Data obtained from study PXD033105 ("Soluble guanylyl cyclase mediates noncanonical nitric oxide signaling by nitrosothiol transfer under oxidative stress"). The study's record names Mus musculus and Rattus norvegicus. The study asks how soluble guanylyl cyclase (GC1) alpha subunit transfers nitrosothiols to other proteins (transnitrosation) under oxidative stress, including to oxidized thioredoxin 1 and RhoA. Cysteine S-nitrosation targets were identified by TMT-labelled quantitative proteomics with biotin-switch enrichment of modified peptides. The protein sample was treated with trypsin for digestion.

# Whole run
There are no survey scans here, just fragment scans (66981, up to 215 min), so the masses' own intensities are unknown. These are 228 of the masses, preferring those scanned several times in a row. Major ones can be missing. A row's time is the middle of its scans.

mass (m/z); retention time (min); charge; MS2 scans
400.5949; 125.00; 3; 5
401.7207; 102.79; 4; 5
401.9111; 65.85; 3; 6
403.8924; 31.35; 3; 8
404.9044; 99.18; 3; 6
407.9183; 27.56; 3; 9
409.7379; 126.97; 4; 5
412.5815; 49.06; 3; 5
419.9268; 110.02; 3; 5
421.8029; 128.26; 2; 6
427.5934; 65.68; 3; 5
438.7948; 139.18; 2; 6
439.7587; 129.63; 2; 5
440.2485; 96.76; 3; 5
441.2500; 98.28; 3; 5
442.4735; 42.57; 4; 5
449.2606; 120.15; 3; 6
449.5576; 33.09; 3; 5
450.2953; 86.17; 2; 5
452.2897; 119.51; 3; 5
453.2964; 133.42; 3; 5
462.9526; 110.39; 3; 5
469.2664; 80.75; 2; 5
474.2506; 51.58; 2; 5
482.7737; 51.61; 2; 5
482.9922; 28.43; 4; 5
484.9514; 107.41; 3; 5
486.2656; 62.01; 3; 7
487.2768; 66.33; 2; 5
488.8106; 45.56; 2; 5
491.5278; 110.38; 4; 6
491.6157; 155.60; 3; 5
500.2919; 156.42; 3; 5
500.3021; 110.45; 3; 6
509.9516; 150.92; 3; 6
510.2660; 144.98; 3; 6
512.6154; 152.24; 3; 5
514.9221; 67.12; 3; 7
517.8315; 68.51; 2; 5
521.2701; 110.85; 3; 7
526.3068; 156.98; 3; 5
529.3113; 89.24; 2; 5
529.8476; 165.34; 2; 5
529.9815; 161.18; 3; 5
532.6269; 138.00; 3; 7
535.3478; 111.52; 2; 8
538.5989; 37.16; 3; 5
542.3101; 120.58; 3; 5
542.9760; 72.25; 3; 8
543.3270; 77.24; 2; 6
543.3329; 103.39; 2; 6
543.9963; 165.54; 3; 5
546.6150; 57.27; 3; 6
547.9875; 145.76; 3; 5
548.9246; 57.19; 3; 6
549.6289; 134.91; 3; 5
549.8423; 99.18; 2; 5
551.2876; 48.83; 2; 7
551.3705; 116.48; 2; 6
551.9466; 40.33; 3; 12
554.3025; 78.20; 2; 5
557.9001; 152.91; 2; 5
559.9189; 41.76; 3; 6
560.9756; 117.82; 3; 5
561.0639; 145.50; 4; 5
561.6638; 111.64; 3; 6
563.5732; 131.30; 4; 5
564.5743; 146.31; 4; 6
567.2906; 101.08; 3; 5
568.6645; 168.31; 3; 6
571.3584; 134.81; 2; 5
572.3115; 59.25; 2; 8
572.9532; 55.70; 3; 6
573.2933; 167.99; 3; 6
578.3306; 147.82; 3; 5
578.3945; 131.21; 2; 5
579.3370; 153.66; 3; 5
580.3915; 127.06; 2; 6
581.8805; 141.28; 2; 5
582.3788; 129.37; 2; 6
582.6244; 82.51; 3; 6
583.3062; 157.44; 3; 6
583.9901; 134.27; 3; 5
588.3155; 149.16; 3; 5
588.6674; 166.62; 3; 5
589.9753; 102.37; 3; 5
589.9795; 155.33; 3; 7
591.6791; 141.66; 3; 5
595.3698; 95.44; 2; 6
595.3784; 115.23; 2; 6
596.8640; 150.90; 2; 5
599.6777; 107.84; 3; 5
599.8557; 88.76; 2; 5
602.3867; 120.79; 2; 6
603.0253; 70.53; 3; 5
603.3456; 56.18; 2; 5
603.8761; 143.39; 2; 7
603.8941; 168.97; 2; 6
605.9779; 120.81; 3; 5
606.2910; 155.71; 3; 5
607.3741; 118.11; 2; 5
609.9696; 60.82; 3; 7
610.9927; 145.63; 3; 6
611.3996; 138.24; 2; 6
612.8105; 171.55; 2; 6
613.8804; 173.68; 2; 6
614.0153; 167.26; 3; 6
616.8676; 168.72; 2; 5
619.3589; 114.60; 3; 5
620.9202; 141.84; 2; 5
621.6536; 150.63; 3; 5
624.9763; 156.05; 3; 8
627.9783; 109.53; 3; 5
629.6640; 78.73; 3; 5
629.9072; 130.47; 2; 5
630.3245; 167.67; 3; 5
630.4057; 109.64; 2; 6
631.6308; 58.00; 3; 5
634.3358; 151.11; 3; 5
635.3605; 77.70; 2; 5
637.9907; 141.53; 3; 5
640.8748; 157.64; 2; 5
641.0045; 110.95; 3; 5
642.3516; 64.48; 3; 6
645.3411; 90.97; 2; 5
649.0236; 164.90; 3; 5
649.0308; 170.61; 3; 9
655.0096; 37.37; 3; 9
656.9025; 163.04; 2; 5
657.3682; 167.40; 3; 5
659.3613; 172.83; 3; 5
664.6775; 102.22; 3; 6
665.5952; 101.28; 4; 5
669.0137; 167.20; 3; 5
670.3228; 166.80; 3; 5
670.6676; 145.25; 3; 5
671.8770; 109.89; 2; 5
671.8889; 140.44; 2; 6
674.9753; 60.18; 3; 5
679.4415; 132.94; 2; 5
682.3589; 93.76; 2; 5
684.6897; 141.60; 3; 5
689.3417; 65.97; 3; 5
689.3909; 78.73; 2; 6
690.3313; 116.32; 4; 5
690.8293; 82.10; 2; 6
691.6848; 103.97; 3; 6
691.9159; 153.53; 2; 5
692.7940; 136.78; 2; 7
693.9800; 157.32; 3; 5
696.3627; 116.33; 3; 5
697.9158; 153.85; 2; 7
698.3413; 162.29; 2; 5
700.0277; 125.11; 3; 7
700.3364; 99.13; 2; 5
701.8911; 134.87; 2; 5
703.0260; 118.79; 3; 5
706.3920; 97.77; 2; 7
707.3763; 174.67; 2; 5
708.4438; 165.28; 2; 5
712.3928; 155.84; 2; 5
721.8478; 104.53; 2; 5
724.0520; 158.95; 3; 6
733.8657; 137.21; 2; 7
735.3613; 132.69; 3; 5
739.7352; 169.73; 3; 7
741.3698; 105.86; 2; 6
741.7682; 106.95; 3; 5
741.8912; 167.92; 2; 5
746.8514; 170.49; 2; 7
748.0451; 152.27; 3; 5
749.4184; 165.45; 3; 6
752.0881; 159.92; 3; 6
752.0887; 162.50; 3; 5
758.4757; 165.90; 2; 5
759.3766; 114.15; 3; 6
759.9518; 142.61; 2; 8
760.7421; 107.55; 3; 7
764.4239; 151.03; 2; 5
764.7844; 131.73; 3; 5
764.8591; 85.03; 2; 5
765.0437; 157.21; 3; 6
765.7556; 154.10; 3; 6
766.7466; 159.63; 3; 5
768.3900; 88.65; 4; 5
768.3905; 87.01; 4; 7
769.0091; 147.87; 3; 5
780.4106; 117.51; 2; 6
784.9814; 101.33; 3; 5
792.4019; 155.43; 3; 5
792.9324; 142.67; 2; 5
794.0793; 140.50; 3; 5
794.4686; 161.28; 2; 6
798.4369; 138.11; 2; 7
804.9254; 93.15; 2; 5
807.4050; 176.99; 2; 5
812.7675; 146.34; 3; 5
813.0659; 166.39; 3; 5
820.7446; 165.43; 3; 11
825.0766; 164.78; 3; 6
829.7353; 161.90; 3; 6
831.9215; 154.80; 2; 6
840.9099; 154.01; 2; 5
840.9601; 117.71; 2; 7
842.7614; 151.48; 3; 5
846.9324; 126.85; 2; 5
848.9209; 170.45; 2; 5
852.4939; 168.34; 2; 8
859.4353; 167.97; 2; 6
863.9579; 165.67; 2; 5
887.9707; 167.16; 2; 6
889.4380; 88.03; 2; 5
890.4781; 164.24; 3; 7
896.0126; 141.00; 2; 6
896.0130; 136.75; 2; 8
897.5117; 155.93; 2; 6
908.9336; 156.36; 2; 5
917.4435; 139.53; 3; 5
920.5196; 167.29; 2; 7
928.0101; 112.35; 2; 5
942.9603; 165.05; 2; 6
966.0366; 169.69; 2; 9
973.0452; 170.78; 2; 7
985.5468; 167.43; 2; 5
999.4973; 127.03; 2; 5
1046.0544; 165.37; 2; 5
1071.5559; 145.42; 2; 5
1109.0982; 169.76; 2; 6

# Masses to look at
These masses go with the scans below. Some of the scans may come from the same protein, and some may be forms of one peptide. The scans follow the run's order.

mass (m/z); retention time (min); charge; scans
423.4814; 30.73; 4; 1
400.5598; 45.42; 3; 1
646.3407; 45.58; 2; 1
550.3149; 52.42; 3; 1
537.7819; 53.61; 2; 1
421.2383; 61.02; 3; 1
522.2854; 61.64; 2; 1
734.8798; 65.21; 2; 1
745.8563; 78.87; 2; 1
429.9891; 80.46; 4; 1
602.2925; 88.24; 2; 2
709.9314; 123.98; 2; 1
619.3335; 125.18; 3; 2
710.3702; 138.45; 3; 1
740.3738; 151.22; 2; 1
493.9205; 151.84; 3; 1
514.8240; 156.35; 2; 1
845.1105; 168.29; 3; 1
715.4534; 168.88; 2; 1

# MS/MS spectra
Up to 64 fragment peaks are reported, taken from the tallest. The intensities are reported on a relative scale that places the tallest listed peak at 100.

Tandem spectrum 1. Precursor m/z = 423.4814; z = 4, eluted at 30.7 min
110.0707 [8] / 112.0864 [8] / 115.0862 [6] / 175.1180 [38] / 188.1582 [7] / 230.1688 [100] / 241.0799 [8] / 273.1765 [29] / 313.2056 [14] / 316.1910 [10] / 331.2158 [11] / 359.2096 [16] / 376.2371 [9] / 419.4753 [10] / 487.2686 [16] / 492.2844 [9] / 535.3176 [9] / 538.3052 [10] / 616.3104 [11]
Assigned peaks: {"y1": 175.12, "y3(2+)": 331.22, "y6(2+)": 538.31, "b1": 359.21, "b2": 487.27, "b3": 616.31, "Imm-R-NH3": 112.09, "whole tag": 230.17}
Proposed sequence: (+229.16)-EQEREEK(+229.16)ER [probable, 85%]
Source protein: Hepatoma-derived growth factor-related protein 2 (Hdgfl2, Q925G1, Rattus norvegicus)

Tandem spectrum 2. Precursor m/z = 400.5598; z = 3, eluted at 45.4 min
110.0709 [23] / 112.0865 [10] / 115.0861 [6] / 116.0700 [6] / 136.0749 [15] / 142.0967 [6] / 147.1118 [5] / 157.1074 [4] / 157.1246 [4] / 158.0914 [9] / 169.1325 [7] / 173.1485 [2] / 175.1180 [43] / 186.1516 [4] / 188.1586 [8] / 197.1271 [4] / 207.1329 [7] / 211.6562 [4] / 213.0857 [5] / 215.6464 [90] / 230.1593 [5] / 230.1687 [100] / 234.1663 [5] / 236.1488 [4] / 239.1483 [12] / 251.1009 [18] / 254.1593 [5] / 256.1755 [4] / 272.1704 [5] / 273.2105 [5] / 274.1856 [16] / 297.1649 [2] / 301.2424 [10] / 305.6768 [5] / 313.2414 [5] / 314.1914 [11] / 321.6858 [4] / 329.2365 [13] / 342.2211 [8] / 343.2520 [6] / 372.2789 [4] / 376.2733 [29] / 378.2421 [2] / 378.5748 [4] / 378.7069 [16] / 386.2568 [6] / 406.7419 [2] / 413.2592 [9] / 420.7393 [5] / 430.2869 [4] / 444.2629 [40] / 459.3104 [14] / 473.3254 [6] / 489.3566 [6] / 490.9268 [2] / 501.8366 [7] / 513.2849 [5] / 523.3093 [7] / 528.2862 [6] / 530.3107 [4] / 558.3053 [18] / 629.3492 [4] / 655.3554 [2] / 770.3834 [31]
Assigned peaks: {"y1": 175.12, "y3": 430.29, "y3(2+)": 215.65, "y5(2+)": 321.69, "y6(2+)": 378.71, "b1": 329.24, "b2": 444.26, "b3": 558.31, "b4": 655.36, "b5": 770.38, "b7(2+)": 513.28, "y1-H2O": 157.11, "y1-NH3": 158.09, "y2-NH3": 314.19, "y3-NH3": 413.26, "y3-NH3(2+)": 207.13, "y4-NH3": 528.29, "a1": 301.24, "a3": 530.31, "internal PD": 213.09, "internal VR": 256.18, "Imm-R-NH3": 112.09, "whole tag": 230.17}
Proposed sequence: (+229.16)-VDNPDVRR [confident, 99%]
Source protein: Hepatoma-derived growth factor-related protein 2 (Hdgfl2, Q925G1, Rattus norvegicus)

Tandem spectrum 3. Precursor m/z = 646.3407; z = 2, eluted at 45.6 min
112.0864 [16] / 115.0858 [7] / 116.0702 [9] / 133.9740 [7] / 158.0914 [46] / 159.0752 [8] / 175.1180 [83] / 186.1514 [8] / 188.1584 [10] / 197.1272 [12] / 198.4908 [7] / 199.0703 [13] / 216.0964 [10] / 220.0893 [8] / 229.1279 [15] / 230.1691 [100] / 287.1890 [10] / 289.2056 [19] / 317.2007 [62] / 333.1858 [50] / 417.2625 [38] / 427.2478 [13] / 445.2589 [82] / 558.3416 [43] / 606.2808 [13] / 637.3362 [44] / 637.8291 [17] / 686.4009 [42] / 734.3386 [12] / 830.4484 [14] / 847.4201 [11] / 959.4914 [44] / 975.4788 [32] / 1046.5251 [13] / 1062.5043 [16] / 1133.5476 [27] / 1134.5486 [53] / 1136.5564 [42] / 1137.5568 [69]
Assigned peaks: {"y1": 175.12, "y3": 333.19, "y6": 606.28, "y7": 734.34, "y8": 847.42, "y9": 975.48, "b1": 317.20, "b2": 445.26, "b3": 558.34, "b4": 686.40, "b6": 830.45, "b7": 959.49, "b8": 1046.53, "y1-NH3": 158.09, "y2-NH3": 229.13, "b2-H2O": 427.25, "a1": 289.21, "a2": 417.26, "precursor-H2O(2+)": 637.34, "precursor-NH3(2+)": 637.83, "internal SA": 159.08, "Imm-R-NH3": 112.09, "whole tag": 230.17}
Proposed sequence: (+229.16)-SQLQGSESAR [confident, 99%]
Source protein: Hepatoma-derived growth factor-related protein 2 (Hdgfl2, Q925G1, Rattus norvegicus)

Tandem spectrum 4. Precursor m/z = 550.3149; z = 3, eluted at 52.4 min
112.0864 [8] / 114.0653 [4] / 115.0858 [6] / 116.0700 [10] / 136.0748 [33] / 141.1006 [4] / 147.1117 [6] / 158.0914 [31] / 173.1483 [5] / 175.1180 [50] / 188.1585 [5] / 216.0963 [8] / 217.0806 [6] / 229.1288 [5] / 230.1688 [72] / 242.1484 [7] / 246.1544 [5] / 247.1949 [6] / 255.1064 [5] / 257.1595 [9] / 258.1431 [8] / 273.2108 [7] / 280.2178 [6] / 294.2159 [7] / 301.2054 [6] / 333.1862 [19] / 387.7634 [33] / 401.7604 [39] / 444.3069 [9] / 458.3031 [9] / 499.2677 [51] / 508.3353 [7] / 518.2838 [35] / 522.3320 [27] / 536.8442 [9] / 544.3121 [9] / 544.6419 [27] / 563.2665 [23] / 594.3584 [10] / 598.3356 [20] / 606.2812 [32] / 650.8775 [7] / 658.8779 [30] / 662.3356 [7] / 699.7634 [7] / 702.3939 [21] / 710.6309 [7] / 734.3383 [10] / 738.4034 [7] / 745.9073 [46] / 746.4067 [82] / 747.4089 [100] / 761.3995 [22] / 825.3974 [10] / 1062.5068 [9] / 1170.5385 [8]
Compared with scan 3, the neutral mass is about 357.26 Da heavier. Shared peaks include scan 3's y1, y3, y6 and y7.
Assigned peaks: {"y1": 175.12, "y2": 246.15, "y3": 333.19, "y6": 606.28, "y7": 734.34, "y10": 1062.51, "b1(2+)": 294.22, "b3(2+)": 401.76, "b4(2+)": 458.30, "b5(2+)": 522.33, "b7(2+)": 594.36, "b8(2+)": 658.88, "b9(2+)": 702.39, "y1-NH3": 158.09, "y2-NH3": 229.13, "precursor-H2O(3+)": 544.31, "precursor-NH3(3+)": 544.64, "Imm-R-NH3": 112.09, "whole tag": 230.17}
Proposed sequence: (+229.16)-K(+229.16)SQLQGSESAR [confident, 99%]
Source protein: Hepatoma-derived growth factor-related protein 2 (Hdgfl2, Q925G1, Rattus norvegicus)

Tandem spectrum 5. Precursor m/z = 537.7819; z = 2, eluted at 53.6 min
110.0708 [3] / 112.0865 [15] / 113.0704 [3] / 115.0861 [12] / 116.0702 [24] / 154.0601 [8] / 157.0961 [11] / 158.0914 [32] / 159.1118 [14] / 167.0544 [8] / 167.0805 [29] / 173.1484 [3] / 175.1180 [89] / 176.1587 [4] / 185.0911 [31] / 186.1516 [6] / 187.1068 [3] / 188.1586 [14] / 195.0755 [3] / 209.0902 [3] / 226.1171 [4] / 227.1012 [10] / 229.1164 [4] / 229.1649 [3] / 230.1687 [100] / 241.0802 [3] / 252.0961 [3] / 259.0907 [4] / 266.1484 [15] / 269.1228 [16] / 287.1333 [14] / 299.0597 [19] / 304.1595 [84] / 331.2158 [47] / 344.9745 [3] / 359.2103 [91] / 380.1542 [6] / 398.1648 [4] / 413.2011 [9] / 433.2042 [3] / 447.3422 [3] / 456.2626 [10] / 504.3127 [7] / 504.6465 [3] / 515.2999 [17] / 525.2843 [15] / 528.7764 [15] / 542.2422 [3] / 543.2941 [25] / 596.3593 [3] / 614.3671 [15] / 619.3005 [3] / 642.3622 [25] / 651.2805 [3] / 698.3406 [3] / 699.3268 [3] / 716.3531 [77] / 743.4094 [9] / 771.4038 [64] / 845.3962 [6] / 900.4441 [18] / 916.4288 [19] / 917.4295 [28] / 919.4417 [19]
Assigned peaks: {"y1": 175.12, "y2": 304.16, "y3": 433.20, "y5": 619.30, "y6": 716.35, "b1": 359.21, "b2": 456.26, "b3": 543.29, "b4": 642.36, "b5": 771.40, "b6": 900.44, "y1-NH3": 158.09, "y2-NH3": 287.13, "y6-H2O": 698.34, "y6-NH3": 699.33, "b3-H2O": 525.28, "a1": 331.22, "a3": 515.30, "a4": 614.37, "a5": 743.41, "precursor-H2O(2+)": 528.78, "internal PS-CO": 157.10, "internal SV-CO": 159.11, "internal PS-H2O": 167.08, "internal PS": 185.09, "internal SV": 187.11, "internal VE": 229.12, "internal EE-H2O": 241.08, "internal EE": 259.09, "internal PSVE": 413.20, "internal PSVEE": 542.24, "Imm-R-NH3": 112.09, "whole tag": 230.17}
Proposed sequence: (+229.16)-EPSVEER [probable, 95%]
Source protein: Hepatoma-derived growth factor-related protein 2 (Hdgfl2, Q925G1, Rattus norvegicus)

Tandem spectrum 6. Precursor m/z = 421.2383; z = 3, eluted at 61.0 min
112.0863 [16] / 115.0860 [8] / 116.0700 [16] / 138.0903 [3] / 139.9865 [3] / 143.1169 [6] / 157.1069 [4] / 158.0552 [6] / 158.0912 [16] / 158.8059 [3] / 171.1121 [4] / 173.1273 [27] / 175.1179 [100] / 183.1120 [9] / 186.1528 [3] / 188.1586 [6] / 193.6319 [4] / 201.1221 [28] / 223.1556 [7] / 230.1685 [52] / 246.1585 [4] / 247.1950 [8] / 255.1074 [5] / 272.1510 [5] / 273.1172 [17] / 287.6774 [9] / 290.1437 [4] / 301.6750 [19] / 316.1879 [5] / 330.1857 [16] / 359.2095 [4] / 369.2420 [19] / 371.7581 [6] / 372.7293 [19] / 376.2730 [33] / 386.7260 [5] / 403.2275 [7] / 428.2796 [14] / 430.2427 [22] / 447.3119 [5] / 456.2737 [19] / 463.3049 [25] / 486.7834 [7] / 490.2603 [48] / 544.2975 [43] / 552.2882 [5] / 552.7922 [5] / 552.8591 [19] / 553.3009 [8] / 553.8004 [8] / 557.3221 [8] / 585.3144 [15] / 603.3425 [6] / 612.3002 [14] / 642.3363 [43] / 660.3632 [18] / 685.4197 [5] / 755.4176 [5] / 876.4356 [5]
Assigned peaks: {"y1": 175.12, "y2": 290.14, "y3": 403.23, "y4": 490.26, "y5": 603.34, "y6": 660.36, "y8": 876.44, "b3(2+)": 301.68, "b4(2+)": 330.19, "b5(2+)": 386.73, "b6(2+)": 430.24, "b7(2+)": 486.78, "b8(2+)": 544.30, "y1-H2O": 157.11, "y1-NH3": 158.09, "y2-NH3": 273.12, "b2-NH3": 456.27, "b3-NH3": 585.31, "b4-NH3": 642.34, "b5-NH3": 755.42, "internal GL-CO": 143.12, "internal GL": 171.11, "internal LS-CO": 173.13, "internal LS-H2O": 183.11, "internal LS": 201.12, "Imm-R-NH3": 112.09, "whole tag": 230.17}
Proposed sequence: (+229.16)-RSEGLSLDR [confident, 99%]
Source protein: Hepatoma-derived growth factor-related protein 2 (Hdgfl2, Q925G1, Rattus norvegicus)

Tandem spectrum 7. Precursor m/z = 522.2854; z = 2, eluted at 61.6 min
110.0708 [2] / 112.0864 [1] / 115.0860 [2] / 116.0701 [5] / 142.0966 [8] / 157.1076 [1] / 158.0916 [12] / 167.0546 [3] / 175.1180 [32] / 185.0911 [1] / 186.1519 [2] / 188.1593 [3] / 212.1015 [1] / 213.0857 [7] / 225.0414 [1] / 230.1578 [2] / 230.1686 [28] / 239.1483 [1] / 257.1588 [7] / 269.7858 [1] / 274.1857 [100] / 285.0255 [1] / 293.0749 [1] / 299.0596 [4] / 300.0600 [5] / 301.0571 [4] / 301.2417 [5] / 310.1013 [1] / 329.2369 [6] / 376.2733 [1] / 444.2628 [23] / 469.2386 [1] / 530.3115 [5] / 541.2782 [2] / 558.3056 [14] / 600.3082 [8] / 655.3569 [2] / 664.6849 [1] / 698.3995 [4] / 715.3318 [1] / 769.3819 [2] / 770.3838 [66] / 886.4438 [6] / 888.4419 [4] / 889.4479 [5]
Compared with scan 2, this peptide measures about 156.10 Da lighter. The peaks in common include scan 2's b1, b2, b3, b4, b5 and y1. Moved by the same mass: that scan's y3 to 274.19 (y2 here).
Assigned peaks: {"y1": 175.12, "y2": 274.19, "y5": 600.31, "y6": 715.33, "b1": 329.24, "b2": 444.26, "b3": 558.31, "b4": 655.36, "b5": 770.38, "y1-H2O": 157.11, "y1-NH3": 158.09, "y2-NH3": 257.16, "y4-NH3": 469.24, "b3-NH3": 541.28, "a1": 301.24, "a3": 530.31, "internal PD-CO": 185.09, "internal NP": 212.10, "internal PD": 213.09, "Imm-R-NH3": 112.09, "whole tag": 230.17}
Proposed sequence: (+229.16)-VDNPDVR [probable, 95%]
Source protein: Hepatoma-derived growth factor-related protein 2 (Hdgfl2, Q925G1, Rattus norvegicus)

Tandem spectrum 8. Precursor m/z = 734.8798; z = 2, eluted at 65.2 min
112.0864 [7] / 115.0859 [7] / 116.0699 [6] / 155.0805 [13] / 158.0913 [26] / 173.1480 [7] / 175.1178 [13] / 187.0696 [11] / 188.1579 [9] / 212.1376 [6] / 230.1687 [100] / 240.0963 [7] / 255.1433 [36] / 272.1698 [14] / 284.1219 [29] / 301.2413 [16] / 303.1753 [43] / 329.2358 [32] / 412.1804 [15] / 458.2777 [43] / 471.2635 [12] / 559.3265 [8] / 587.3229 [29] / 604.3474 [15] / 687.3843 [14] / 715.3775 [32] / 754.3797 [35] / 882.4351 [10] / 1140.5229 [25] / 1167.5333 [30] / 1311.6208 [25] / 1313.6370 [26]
Assigned peaks: {"y1": 175.12, "y2": 272.17, "y4": 471.26, "y7": 754.38, "y8": 882.44, "y10": 1140.52, "b1": 329.24, "b2": 458.28, "b3": 587.32, "b4": 715.38, "y1-NH3": 158.09, "y2-NH3": 255.14, "a1": 301.24, "a3": 559.33, "a4": 687.38, "internal PG": 155.08, "internal GE": 187.07, "internal PGE": 284.12, "internal EQPG": 412.18, "Imm-R-NH3": 112.09, "whole tag": 230.17}
Proposed sequence: (+229.16)-VEEQPGEQAPR [confident, 99%]
Source protein: Hepatoma-derived growth factor-related protein 2 (Hdgfl2, Q925G1, Rattus norvegicus)

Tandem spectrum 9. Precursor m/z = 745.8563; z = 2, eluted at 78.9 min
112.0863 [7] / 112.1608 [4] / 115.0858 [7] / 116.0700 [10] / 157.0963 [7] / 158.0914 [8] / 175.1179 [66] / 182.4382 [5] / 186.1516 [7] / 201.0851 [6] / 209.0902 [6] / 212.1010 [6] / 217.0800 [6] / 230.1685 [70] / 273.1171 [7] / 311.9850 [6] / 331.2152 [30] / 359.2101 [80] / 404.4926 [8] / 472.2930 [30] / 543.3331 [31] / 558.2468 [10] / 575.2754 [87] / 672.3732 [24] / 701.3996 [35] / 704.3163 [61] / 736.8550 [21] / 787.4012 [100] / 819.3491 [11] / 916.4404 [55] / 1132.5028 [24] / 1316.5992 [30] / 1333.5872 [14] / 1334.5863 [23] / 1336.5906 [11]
Assigned peaks: {"y1": 175.12, "y5": 575.28, "y6": 704.32, "y7": 819.35, "y10": 1132.50, "b1": 359.21, "b2": 472.29, "b3": 543.33, "b4": 672.37, "b5": 787.40, "b6": 916.44, "b10": 1316.60, "y1-NH3": 158.09, "y2-NH3": 273.12, "y5-NH3": 558.25, "a1": 331.22, "precursor-H2O(2+)": 736.86, "internal AE": 201.09, "internal TD": 217.08, "Imm-R-NH3": 112.09, "whole tag": 230.17}
Proposed sequence: (+229.16)-ELAEDEPSTDR [confident, 99%]
Source protein: Hepatoma-derived growth factor-related protein 2 (Hdgfl2, Q925G1, Rattus norvegicus)

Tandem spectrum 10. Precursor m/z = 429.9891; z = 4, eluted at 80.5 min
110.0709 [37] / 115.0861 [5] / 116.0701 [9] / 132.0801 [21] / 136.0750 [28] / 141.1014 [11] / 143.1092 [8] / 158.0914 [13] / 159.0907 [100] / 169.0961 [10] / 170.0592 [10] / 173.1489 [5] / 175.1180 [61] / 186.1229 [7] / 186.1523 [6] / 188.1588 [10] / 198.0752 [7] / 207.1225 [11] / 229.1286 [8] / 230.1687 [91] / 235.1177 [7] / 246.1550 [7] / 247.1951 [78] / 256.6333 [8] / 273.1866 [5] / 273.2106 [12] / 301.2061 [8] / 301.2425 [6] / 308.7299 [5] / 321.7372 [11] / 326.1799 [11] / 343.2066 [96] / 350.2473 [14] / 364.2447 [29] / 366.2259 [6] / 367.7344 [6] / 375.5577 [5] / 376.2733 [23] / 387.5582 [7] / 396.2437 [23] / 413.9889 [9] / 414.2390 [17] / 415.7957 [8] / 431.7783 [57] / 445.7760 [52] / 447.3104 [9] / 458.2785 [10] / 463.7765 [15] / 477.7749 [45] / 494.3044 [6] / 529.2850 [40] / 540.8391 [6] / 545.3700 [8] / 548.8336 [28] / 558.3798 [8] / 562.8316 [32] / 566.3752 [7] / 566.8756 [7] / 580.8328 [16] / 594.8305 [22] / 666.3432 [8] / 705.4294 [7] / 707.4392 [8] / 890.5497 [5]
Assigned peaks: {"y1": 175.12, "y2": 246.16, "y3": 343.21, "y4": 529.29, "y5": 666.34, "b2(2+)": 367.73, "b3(2+)": 396.24, "b4(2+)": 477.77, "b6(2+)": 594.83, "y1-NH3": 158.09, "y2-NH3": 229.13, "y3-NH3": 326.18, "y4-NH3(2+)": 256.63, "b4-CH4SO": 890.55, "precursor-CH4SO(4+)": 413.99, "internal PA-CO": 141.10, "internal PA": 169.10, "internal PH-CO": 207.12, "internal PH": 235.12, "Imm-H": 110.07, "Imm-Y": 136.08, "Imm-W": 159.09, "whole tag": 230.17, "precursor-CH4SO(4+) iso1": 414.24}
Proposed sequence: (+229.16)-M(+15.99)K(+229.16)GYPHWPAR [confident, 99%]
Source protein: Hepatoma-derived growth factor-related protein 2 (Hdgfl2, Q925G1, Rattus norvegicus) (or a close relative)

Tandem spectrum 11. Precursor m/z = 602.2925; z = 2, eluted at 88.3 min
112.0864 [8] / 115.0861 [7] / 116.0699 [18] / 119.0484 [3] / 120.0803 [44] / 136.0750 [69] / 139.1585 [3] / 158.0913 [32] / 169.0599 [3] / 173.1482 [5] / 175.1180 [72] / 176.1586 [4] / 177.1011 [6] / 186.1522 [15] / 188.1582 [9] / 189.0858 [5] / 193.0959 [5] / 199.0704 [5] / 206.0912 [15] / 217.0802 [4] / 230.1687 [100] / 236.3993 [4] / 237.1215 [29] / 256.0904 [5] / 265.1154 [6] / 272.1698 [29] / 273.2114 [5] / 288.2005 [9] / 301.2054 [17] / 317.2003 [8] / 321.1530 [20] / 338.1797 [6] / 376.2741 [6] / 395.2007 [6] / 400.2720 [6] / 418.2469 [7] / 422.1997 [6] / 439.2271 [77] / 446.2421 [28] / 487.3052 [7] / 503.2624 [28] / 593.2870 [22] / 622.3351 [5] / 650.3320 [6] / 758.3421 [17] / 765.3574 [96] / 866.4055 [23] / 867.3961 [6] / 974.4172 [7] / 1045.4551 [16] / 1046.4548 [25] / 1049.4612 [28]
Assigned peaks: {"y1": 175.12, "y2": 338.18, "y3": 439.23, "y6": 758.34, "b1": 317.20, "b2": 446.24, "b3": 503.26, "b4": 650.33, "b5": 765.36, "b6": 866.41, "y1-NH3": 158.09, "y2-NH3": 321.15, "y3-NH3": 422.20, "a2": 418.25, "a4": 622.34, "precursor-H2O(2+)": 593.29, "internal DT-CO": 189.09, "internal DT-H2O": 199.07, "internal DT": 217.08, "internal TY-CO": 237.12, "internal TY": 265.12, "Imm-R-NH3": 112.09, "Imm-F": 120.08, "Imm-Y": 136.08, "whole tag": 230.17}
Proposed sequence: (+229.16)-SEGFDTYR [confident, 99%]
Source protein: Proliferating cell nuclear antigen (Pcna, P04961, Rattus norvegicus)

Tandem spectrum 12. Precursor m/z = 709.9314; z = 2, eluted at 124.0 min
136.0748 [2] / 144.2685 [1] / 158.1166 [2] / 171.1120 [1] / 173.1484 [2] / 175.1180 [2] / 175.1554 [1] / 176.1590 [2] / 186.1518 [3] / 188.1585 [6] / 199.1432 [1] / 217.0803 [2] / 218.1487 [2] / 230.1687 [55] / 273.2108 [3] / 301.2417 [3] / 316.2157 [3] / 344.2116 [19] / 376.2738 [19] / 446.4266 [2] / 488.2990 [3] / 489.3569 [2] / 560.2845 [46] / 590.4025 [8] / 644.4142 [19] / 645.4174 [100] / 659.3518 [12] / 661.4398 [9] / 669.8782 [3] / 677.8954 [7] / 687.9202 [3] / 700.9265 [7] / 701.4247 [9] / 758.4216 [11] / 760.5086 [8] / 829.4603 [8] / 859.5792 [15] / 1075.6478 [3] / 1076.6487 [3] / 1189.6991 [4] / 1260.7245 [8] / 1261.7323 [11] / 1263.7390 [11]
Assigned peaks: {"y1": 376.27, "y2": 489.36, "y3": 590.40, "y4": 661.44, "y5": 760.51, "y6": 859.58, "y8": 1075.65, "b1": 344.21, "b3": 560.28, "b4": 659.35, "b5": 758.42, "b6": 829.46, "y4-NH3": 644.41, "a1": 316.22, "precursor-H2O(2+)": 700.93, "precursor-NH3(2+)": 701.42, "internal VA": 171.11, "internal VV": 199.14, "internal TD": 217.08, "whole tag": 230.17, "y8 iso1": 1076.65}
Proposed sequence: (+229.16)-NTDVVATLK(+229.16) [confident, 99%]
Source protein: Hepatoma-derived growth factor-related protein 2 (Hdgfl2, Q925G1, Rattus norvegicus)

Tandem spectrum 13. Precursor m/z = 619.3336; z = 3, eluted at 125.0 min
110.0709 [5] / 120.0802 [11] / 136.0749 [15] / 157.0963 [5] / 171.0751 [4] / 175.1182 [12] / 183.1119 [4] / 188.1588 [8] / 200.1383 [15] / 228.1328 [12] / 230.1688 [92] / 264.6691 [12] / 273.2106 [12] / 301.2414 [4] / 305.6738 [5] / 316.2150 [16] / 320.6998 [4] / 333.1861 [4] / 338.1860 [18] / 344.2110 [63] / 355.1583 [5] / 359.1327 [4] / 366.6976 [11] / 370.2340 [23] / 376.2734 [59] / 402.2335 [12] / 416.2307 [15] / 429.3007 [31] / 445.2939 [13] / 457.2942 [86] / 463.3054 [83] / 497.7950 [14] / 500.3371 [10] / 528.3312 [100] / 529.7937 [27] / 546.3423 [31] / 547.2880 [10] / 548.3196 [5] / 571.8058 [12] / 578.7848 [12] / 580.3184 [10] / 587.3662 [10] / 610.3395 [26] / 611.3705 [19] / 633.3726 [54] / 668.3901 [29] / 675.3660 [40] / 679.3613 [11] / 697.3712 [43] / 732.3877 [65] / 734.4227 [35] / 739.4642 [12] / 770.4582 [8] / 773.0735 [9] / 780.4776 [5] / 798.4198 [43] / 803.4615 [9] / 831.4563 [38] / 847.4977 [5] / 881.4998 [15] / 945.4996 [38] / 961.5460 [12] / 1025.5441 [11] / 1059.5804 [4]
Assigned peaks: {"y1": 376.27, "y2": 463.31, "y3": 610.34, "y3(2+)": 305.67, "y4": 697.37, "y5": 798.42, "y7": 1025.54, "b1": 344.21, "b2": 457.29, "b3": 528.33, "b4": 675.37, "b5": 732.39, "b6": 831.46, "b7": 945.50, "y2-H2O": 445.29, "y3-CH4SO": 546.34, "y4-CH4SO": 633.37, "y4-H2O": 679.36, "y5-CH4SO": 734.42, "y7-CH4SO": 961.55, "b4-CH4SO": 611.37, "b5-CH4SO": 668.39, "b7-CH4SO": 881.50, "a1": 316.22, "a2": 429.30, "a3": 500.34, "a6": 803.46, "internal GV": 157.10, "internal NL-CO": 200.14, "internal NL": 228.13, "whole tag": 230.17}
Proposed sequence: (+229.16)-NLAM(+15.99)GVNLTSM(+15.99)SK(+229.16) [confident, 99%]
Source protein: Proliferating cell nuclear antigen (Pcna, P04961, Rattus norvegicus)

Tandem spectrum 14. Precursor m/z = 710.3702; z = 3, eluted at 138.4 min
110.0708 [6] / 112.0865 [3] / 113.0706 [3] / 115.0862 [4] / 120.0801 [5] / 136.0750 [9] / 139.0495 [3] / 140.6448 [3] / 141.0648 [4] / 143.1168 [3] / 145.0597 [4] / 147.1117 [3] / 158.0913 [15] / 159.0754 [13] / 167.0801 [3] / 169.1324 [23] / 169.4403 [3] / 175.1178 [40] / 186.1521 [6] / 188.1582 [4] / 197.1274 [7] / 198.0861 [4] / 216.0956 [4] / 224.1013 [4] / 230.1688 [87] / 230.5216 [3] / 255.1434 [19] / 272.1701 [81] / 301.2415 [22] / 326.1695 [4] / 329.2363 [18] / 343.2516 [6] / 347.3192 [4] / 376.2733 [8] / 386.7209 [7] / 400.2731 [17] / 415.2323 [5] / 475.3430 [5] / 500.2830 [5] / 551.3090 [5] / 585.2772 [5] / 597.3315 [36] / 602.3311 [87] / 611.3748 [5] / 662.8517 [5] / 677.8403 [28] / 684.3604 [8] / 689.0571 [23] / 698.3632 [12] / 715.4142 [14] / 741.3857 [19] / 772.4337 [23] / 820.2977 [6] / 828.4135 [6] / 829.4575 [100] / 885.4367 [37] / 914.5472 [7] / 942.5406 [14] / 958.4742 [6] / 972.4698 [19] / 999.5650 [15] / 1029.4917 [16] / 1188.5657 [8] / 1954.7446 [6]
Assigned peaks: {"y1": 175.12, "y2": 272.17, "y4": 500.28, "y5": 597.33, "y6": 684.36, "y7": 741.39, "y8": 828.41, "y9": 885.44, "y10": 972.47, "y11": 1029.49, "b1": 329.24, "b2": 400.27, "b4": 602.33, "b5": 715.41, "b6": 772.43, "b7": 829.46, "b8": 942.54, "b9": 999.57, "y1-NH3": 158.09, "y2-NH3": 255.14, "y13-H2O(2+)": 585.28, "a1": 301.24, "a8": 914.55, "internal AS-H2O": 141.06, "internal GS": 145.06, "internal AS": 159.08, "internal PV-CO": 169.13, "internal PV": 197.13, "internal GTG-H2O": 198.09, "internal GTG": 216.10, "internal PVE": 326.17, "Imm-R-NH3": 112.09, "whole tag": 230.17}
Proposed sequence: (+229.16)-VASDLGGLGTGSGSGSPVEPR [confident, 99%]
Source protein: Multiple epidermal growth factor-like domains protein 8 (Megf8, Q9QYP0, Rattus norvegicus)

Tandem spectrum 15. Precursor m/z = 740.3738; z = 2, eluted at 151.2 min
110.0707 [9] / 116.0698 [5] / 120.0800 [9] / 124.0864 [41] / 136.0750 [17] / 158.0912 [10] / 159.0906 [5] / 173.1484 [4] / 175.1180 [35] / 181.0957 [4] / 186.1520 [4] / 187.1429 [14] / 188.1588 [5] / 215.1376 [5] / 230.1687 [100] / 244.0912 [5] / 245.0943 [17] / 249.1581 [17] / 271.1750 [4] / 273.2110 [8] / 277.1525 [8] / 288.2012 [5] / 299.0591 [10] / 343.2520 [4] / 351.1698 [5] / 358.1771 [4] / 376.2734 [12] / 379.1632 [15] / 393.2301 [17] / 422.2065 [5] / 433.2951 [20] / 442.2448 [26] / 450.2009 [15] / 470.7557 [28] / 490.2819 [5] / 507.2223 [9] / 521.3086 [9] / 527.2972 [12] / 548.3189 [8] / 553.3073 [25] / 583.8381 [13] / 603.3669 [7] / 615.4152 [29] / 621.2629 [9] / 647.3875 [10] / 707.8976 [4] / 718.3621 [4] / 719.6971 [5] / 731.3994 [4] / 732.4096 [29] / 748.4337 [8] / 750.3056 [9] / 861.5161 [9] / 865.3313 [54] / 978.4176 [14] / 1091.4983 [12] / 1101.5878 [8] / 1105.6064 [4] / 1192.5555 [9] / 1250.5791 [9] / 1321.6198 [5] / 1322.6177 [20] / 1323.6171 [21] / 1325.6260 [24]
Assigned peaks: {"y1": 175.12, "y2": 288.20, "y5": 615.42, "y10": 1101.59, "b1": 379.16, "b2": 450.20, "b3": 507.22, "b4": 621.26, "b5": 750.31, "b6": 865.33, "b7": 978.42, "b8": 1091.50, "b9": 1192.56, "y1-NH3": 158.09, "y2-NH3": 271.18, "a1": 351.17, "a2": 422.21, "whole tag": 230.17}
Proposed sequence: (+229.16)-C(+45.99)AGNEDIITLR [confident, 99%]
Source protein: Proliferating cell nuclear antigen (Pcna, P04961, Rattus norvegicus)

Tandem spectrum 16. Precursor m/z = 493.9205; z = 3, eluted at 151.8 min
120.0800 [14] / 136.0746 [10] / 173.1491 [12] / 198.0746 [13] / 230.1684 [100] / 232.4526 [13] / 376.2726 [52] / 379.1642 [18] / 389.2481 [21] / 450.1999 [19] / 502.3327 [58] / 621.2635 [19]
Same neutral mass as scan 15, at another charge. Shared peaks include that scan's b1, b2 and b4.
Assigned peaks: {"y3": 389.25, "y4": 502.33, "b1": 379.16, "b2": 450.20, "b4": 621.26, "whole tag": 230.17}
Proposed sequence: (+229.16)-C(+45.99)AGNEDIITLR [confident, 99%]
Source protein: Proliferating cell nuclear antigen (Pcna, P04961, Rattus norvegicus)

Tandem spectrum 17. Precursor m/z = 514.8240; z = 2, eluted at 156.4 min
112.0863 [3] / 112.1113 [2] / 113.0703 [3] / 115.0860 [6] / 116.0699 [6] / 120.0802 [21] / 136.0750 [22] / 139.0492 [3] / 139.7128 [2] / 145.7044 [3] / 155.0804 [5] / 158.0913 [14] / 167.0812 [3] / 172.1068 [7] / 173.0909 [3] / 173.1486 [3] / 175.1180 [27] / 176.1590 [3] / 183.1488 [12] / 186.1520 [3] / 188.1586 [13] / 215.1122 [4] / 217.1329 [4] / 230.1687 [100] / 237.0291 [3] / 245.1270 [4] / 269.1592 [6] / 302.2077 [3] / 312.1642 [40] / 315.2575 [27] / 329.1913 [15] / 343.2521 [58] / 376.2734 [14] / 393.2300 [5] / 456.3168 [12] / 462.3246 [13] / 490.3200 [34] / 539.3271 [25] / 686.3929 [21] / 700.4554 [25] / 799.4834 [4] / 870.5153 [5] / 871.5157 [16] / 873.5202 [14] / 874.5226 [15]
Assigned peaks: {"y1": 175.12, "y3": 329.19, "y5": 539.33, "y6": 686.39, "b1": 343.25, "b2": 490.32, "b4": 700.46, "y1-NH3": 158.09, "y2-NH3": 215.11, "y3-NH3": 312.16, "a1": 315.26, "a2": 462.32, "internal PG": 155.08, "internal FP-CO": 217.13, "internal FP": 245.13, "Imm-R-NH3": 112.09, "Imm-F": 120.08, "whole tag": 230.17}
Proposed sequence: (+229.16)-LFPLPGR [probable, 90%]
Source protein: Multiple epidermal growth factor-like domains protein 8 (Megf8, Q9QYP0, Rattus norvegicus)

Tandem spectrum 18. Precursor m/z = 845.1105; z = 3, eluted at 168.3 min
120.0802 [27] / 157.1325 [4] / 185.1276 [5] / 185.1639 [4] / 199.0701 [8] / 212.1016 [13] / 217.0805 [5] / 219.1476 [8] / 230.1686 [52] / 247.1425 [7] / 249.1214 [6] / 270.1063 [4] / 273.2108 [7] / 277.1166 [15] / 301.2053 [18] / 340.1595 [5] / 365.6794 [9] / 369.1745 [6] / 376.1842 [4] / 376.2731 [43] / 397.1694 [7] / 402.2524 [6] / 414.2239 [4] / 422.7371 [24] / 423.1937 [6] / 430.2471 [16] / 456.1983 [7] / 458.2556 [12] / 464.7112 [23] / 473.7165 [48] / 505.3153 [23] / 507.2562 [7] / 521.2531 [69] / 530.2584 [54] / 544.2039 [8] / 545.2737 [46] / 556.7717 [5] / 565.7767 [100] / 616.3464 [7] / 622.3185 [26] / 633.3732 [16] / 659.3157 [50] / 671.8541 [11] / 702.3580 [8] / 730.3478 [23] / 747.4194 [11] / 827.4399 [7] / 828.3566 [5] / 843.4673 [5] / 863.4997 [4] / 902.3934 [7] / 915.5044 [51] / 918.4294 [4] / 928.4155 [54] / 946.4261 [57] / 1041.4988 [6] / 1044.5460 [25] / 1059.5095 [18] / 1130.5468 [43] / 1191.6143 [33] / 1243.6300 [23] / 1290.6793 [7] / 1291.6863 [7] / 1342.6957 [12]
Assigned peaks: {"y1": 376.27, "y2": 505.32, "y3": 633.37, "y4": 747.42, "y5(2+)": 422.74, "y6": 915.50, "y6(2+)": 458.26, "y7": 1044.55, "y8": 1191.61, "y9": 1290.68, "b1": 301.21, "b2": 430.25, "b3": 545.27, "b4": 659.32, "b5": 730.35, "b7": 946.43, "b8": 1059.51, "b9": 1130.55, "b10": 1243.63, "b11": 1342.70, "y3-NH3": 616.35, "y5-NH3": 827.44, "y5-NH3(2+)": 414.22, "b6-NH3": 828.36, "b7-H2O": 928.42, "b8-H2O": 1041.50, "a1": 273.21, "a2": 402.25, "a5": 702.36, "a7": 918.43, "internal LA-CO": 157.13, "internal LA": 185.13, "internal DT-H2O": 199.07, "internal PN": 212.10, "internal DT": 217.08, "internal VF-CO": 219.15, "internal VF": 247.14, "internal FE-CO": 249.12, "internal FE": 277.12, "internal PNQ": 340.16, "internal VFE": 376.18, "Imm-F": 120.08, "whole tag": 230.17, "y9 iso1": 1291.69}
Proposed sequence: (+229.16)-AEDNADTLALVFEAPNQEK(+229.16) [confident, 99%]
Source protein: Proliferating cell nuclear antigen (Pcna, P04961, Rattus norvegicus)

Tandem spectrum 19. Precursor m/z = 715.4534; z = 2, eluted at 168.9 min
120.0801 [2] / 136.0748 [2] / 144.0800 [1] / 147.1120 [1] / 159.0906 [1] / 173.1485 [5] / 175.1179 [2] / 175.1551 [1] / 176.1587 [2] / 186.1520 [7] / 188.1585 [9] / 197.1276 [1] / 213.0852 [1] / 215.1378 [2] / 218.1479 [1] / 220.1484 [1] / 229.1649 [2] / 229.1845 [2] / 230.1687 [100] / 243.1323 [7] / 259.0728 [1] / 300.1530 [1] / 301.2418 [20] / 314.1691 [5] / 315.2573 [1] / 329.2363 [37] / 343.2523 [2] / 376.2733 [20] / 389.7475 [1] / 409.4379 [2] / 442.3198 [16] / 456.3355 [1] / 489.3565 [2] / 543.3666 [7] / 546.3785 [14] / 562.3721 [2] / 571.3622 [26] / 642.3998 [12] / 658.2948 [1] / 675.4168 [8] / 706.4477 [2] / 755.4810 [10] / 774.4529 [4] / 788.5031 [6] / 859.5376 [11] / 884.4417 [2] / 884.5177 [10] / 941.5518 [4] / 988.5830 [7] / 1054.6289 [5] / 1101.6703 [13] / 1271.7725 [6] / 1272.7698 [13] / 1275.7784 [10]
Assigned peaks: {"y1": 376.27, "y2": 489.36, "y5": 788.50, "y7": 988.58, "y8": 1101.67, "b1": 329.24, "b2": 442.32, "b4": 642.40, "b7": 941.55, "b8": 1054.63, "y3-NH3": 543.37, "a1": 301.24, "precursor-H2O(2+)": 706.45, "internal AEV": 300.15, "internal LAE": 314.17, "whole tag": 230.17}
Proposed sequence: (+229.16)-VLAEVEALK(+229.16) [possible, 60%]; (+229.16)-VLEAVEALK(+229.16) [unlikely, 35%]
The order of two neighbouring residues is in doubt.
Source protein: Prolyl hydroxylase EGLN2 (Egln2, Q6AYU4, Rattus norvegicus), if the peptide is right

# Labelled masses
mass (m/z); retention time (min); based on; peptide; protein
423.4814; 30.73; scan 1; (+229.16)-EQEREEK(+229.16)ER; Hdgfl2
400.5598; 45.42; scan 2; (+229.16)-VDNPDVRR; Hdgfl2
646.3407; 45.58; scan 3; (+229.16)-SQLQGSESAR; Hdgfl2
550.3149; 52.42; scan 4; (+229.16)-K(+229.16)SQLQGSESAR; Hdgfl2
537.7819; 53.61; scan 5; (+229.16)-EPSVEER; Hdgfl2
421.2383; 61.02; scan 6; (+229.16)-RSEGLSLDR; Hdgfl2
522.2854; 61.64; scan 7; (+229.16)-VDNPDVR; Hdgfl2
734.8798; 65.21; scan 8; (+229.16)-VEEQPGEQAPR; Hdgfl2
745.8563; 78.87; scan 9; (+229.16)-ELAEDEPSTDR; Hdgfl2
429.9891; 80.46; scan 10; (+229.16)-M(+15.99)K(+229.16)GYPHWPAR; Hdgfl2 (or a close relative)
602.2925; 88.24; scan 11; (+229.16)-SEGFDTYR; Pcna
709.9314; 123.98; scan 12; (+229.16)-NTDVVATLK(+229.16); Hdgfl2
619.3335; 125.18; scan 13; (+229.16)-NLAM(+15.99)GVNLTSM(+15.99)SK(+229.16); Pcna
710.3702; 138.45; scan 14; (+229.16)-VASDLGGLGTGSGSGSPVEPR; Megf8
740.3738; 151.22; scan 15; (+229.16)-C(+45.99)AGNEDIITLR; Pcna
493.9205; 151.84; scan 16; (+229.16)-C(+45.99)AGNEDIITLR; Pcna
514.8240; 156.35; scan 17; (+229.16)-LFPLPGR; Megf8
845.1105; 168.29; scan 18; (+229.16)-AEDNADTLALVFEAPNQEK(+229.16); Pcna
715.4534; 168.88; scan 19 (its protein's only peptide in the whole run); (+229.16)-VLAEVEALK(+229.16) (uncertain); Egln2, if the peptide is right (rests on one peptide)

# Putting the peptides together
- Scans 1, 2, 3, 4, 5, 6, 7, 8, 9, 10 and 12: 11 peptides of Hepatoma-derived growth factor-related protein 2 (Hdgfl2, Q925G1, Rattus norvegicus). These scans cover residues 15-24, 348-356, 411-421, 449-457, 464-470, 484-491, 512-520 and 572-593 of its 669 residues. 1 of the peptides could also come from a close relative.
- Scans 11, 13, 15, 16 and 18: 4 peptides of Proliferating cell nuclear antigen (Pcna, P04961, Rattus norvegicus). These scans cover residues 54-61, 65-77 and 81-110 of its 261 residues.
- Scans 14 and 17: 2 peptides of Multiple epidermal growth factor-like domains protein 8 (Megf8, Q9QYP0, Rattus norvegicus). These scans cover residues 791-797 and 2488-2508 of its 2788 residues.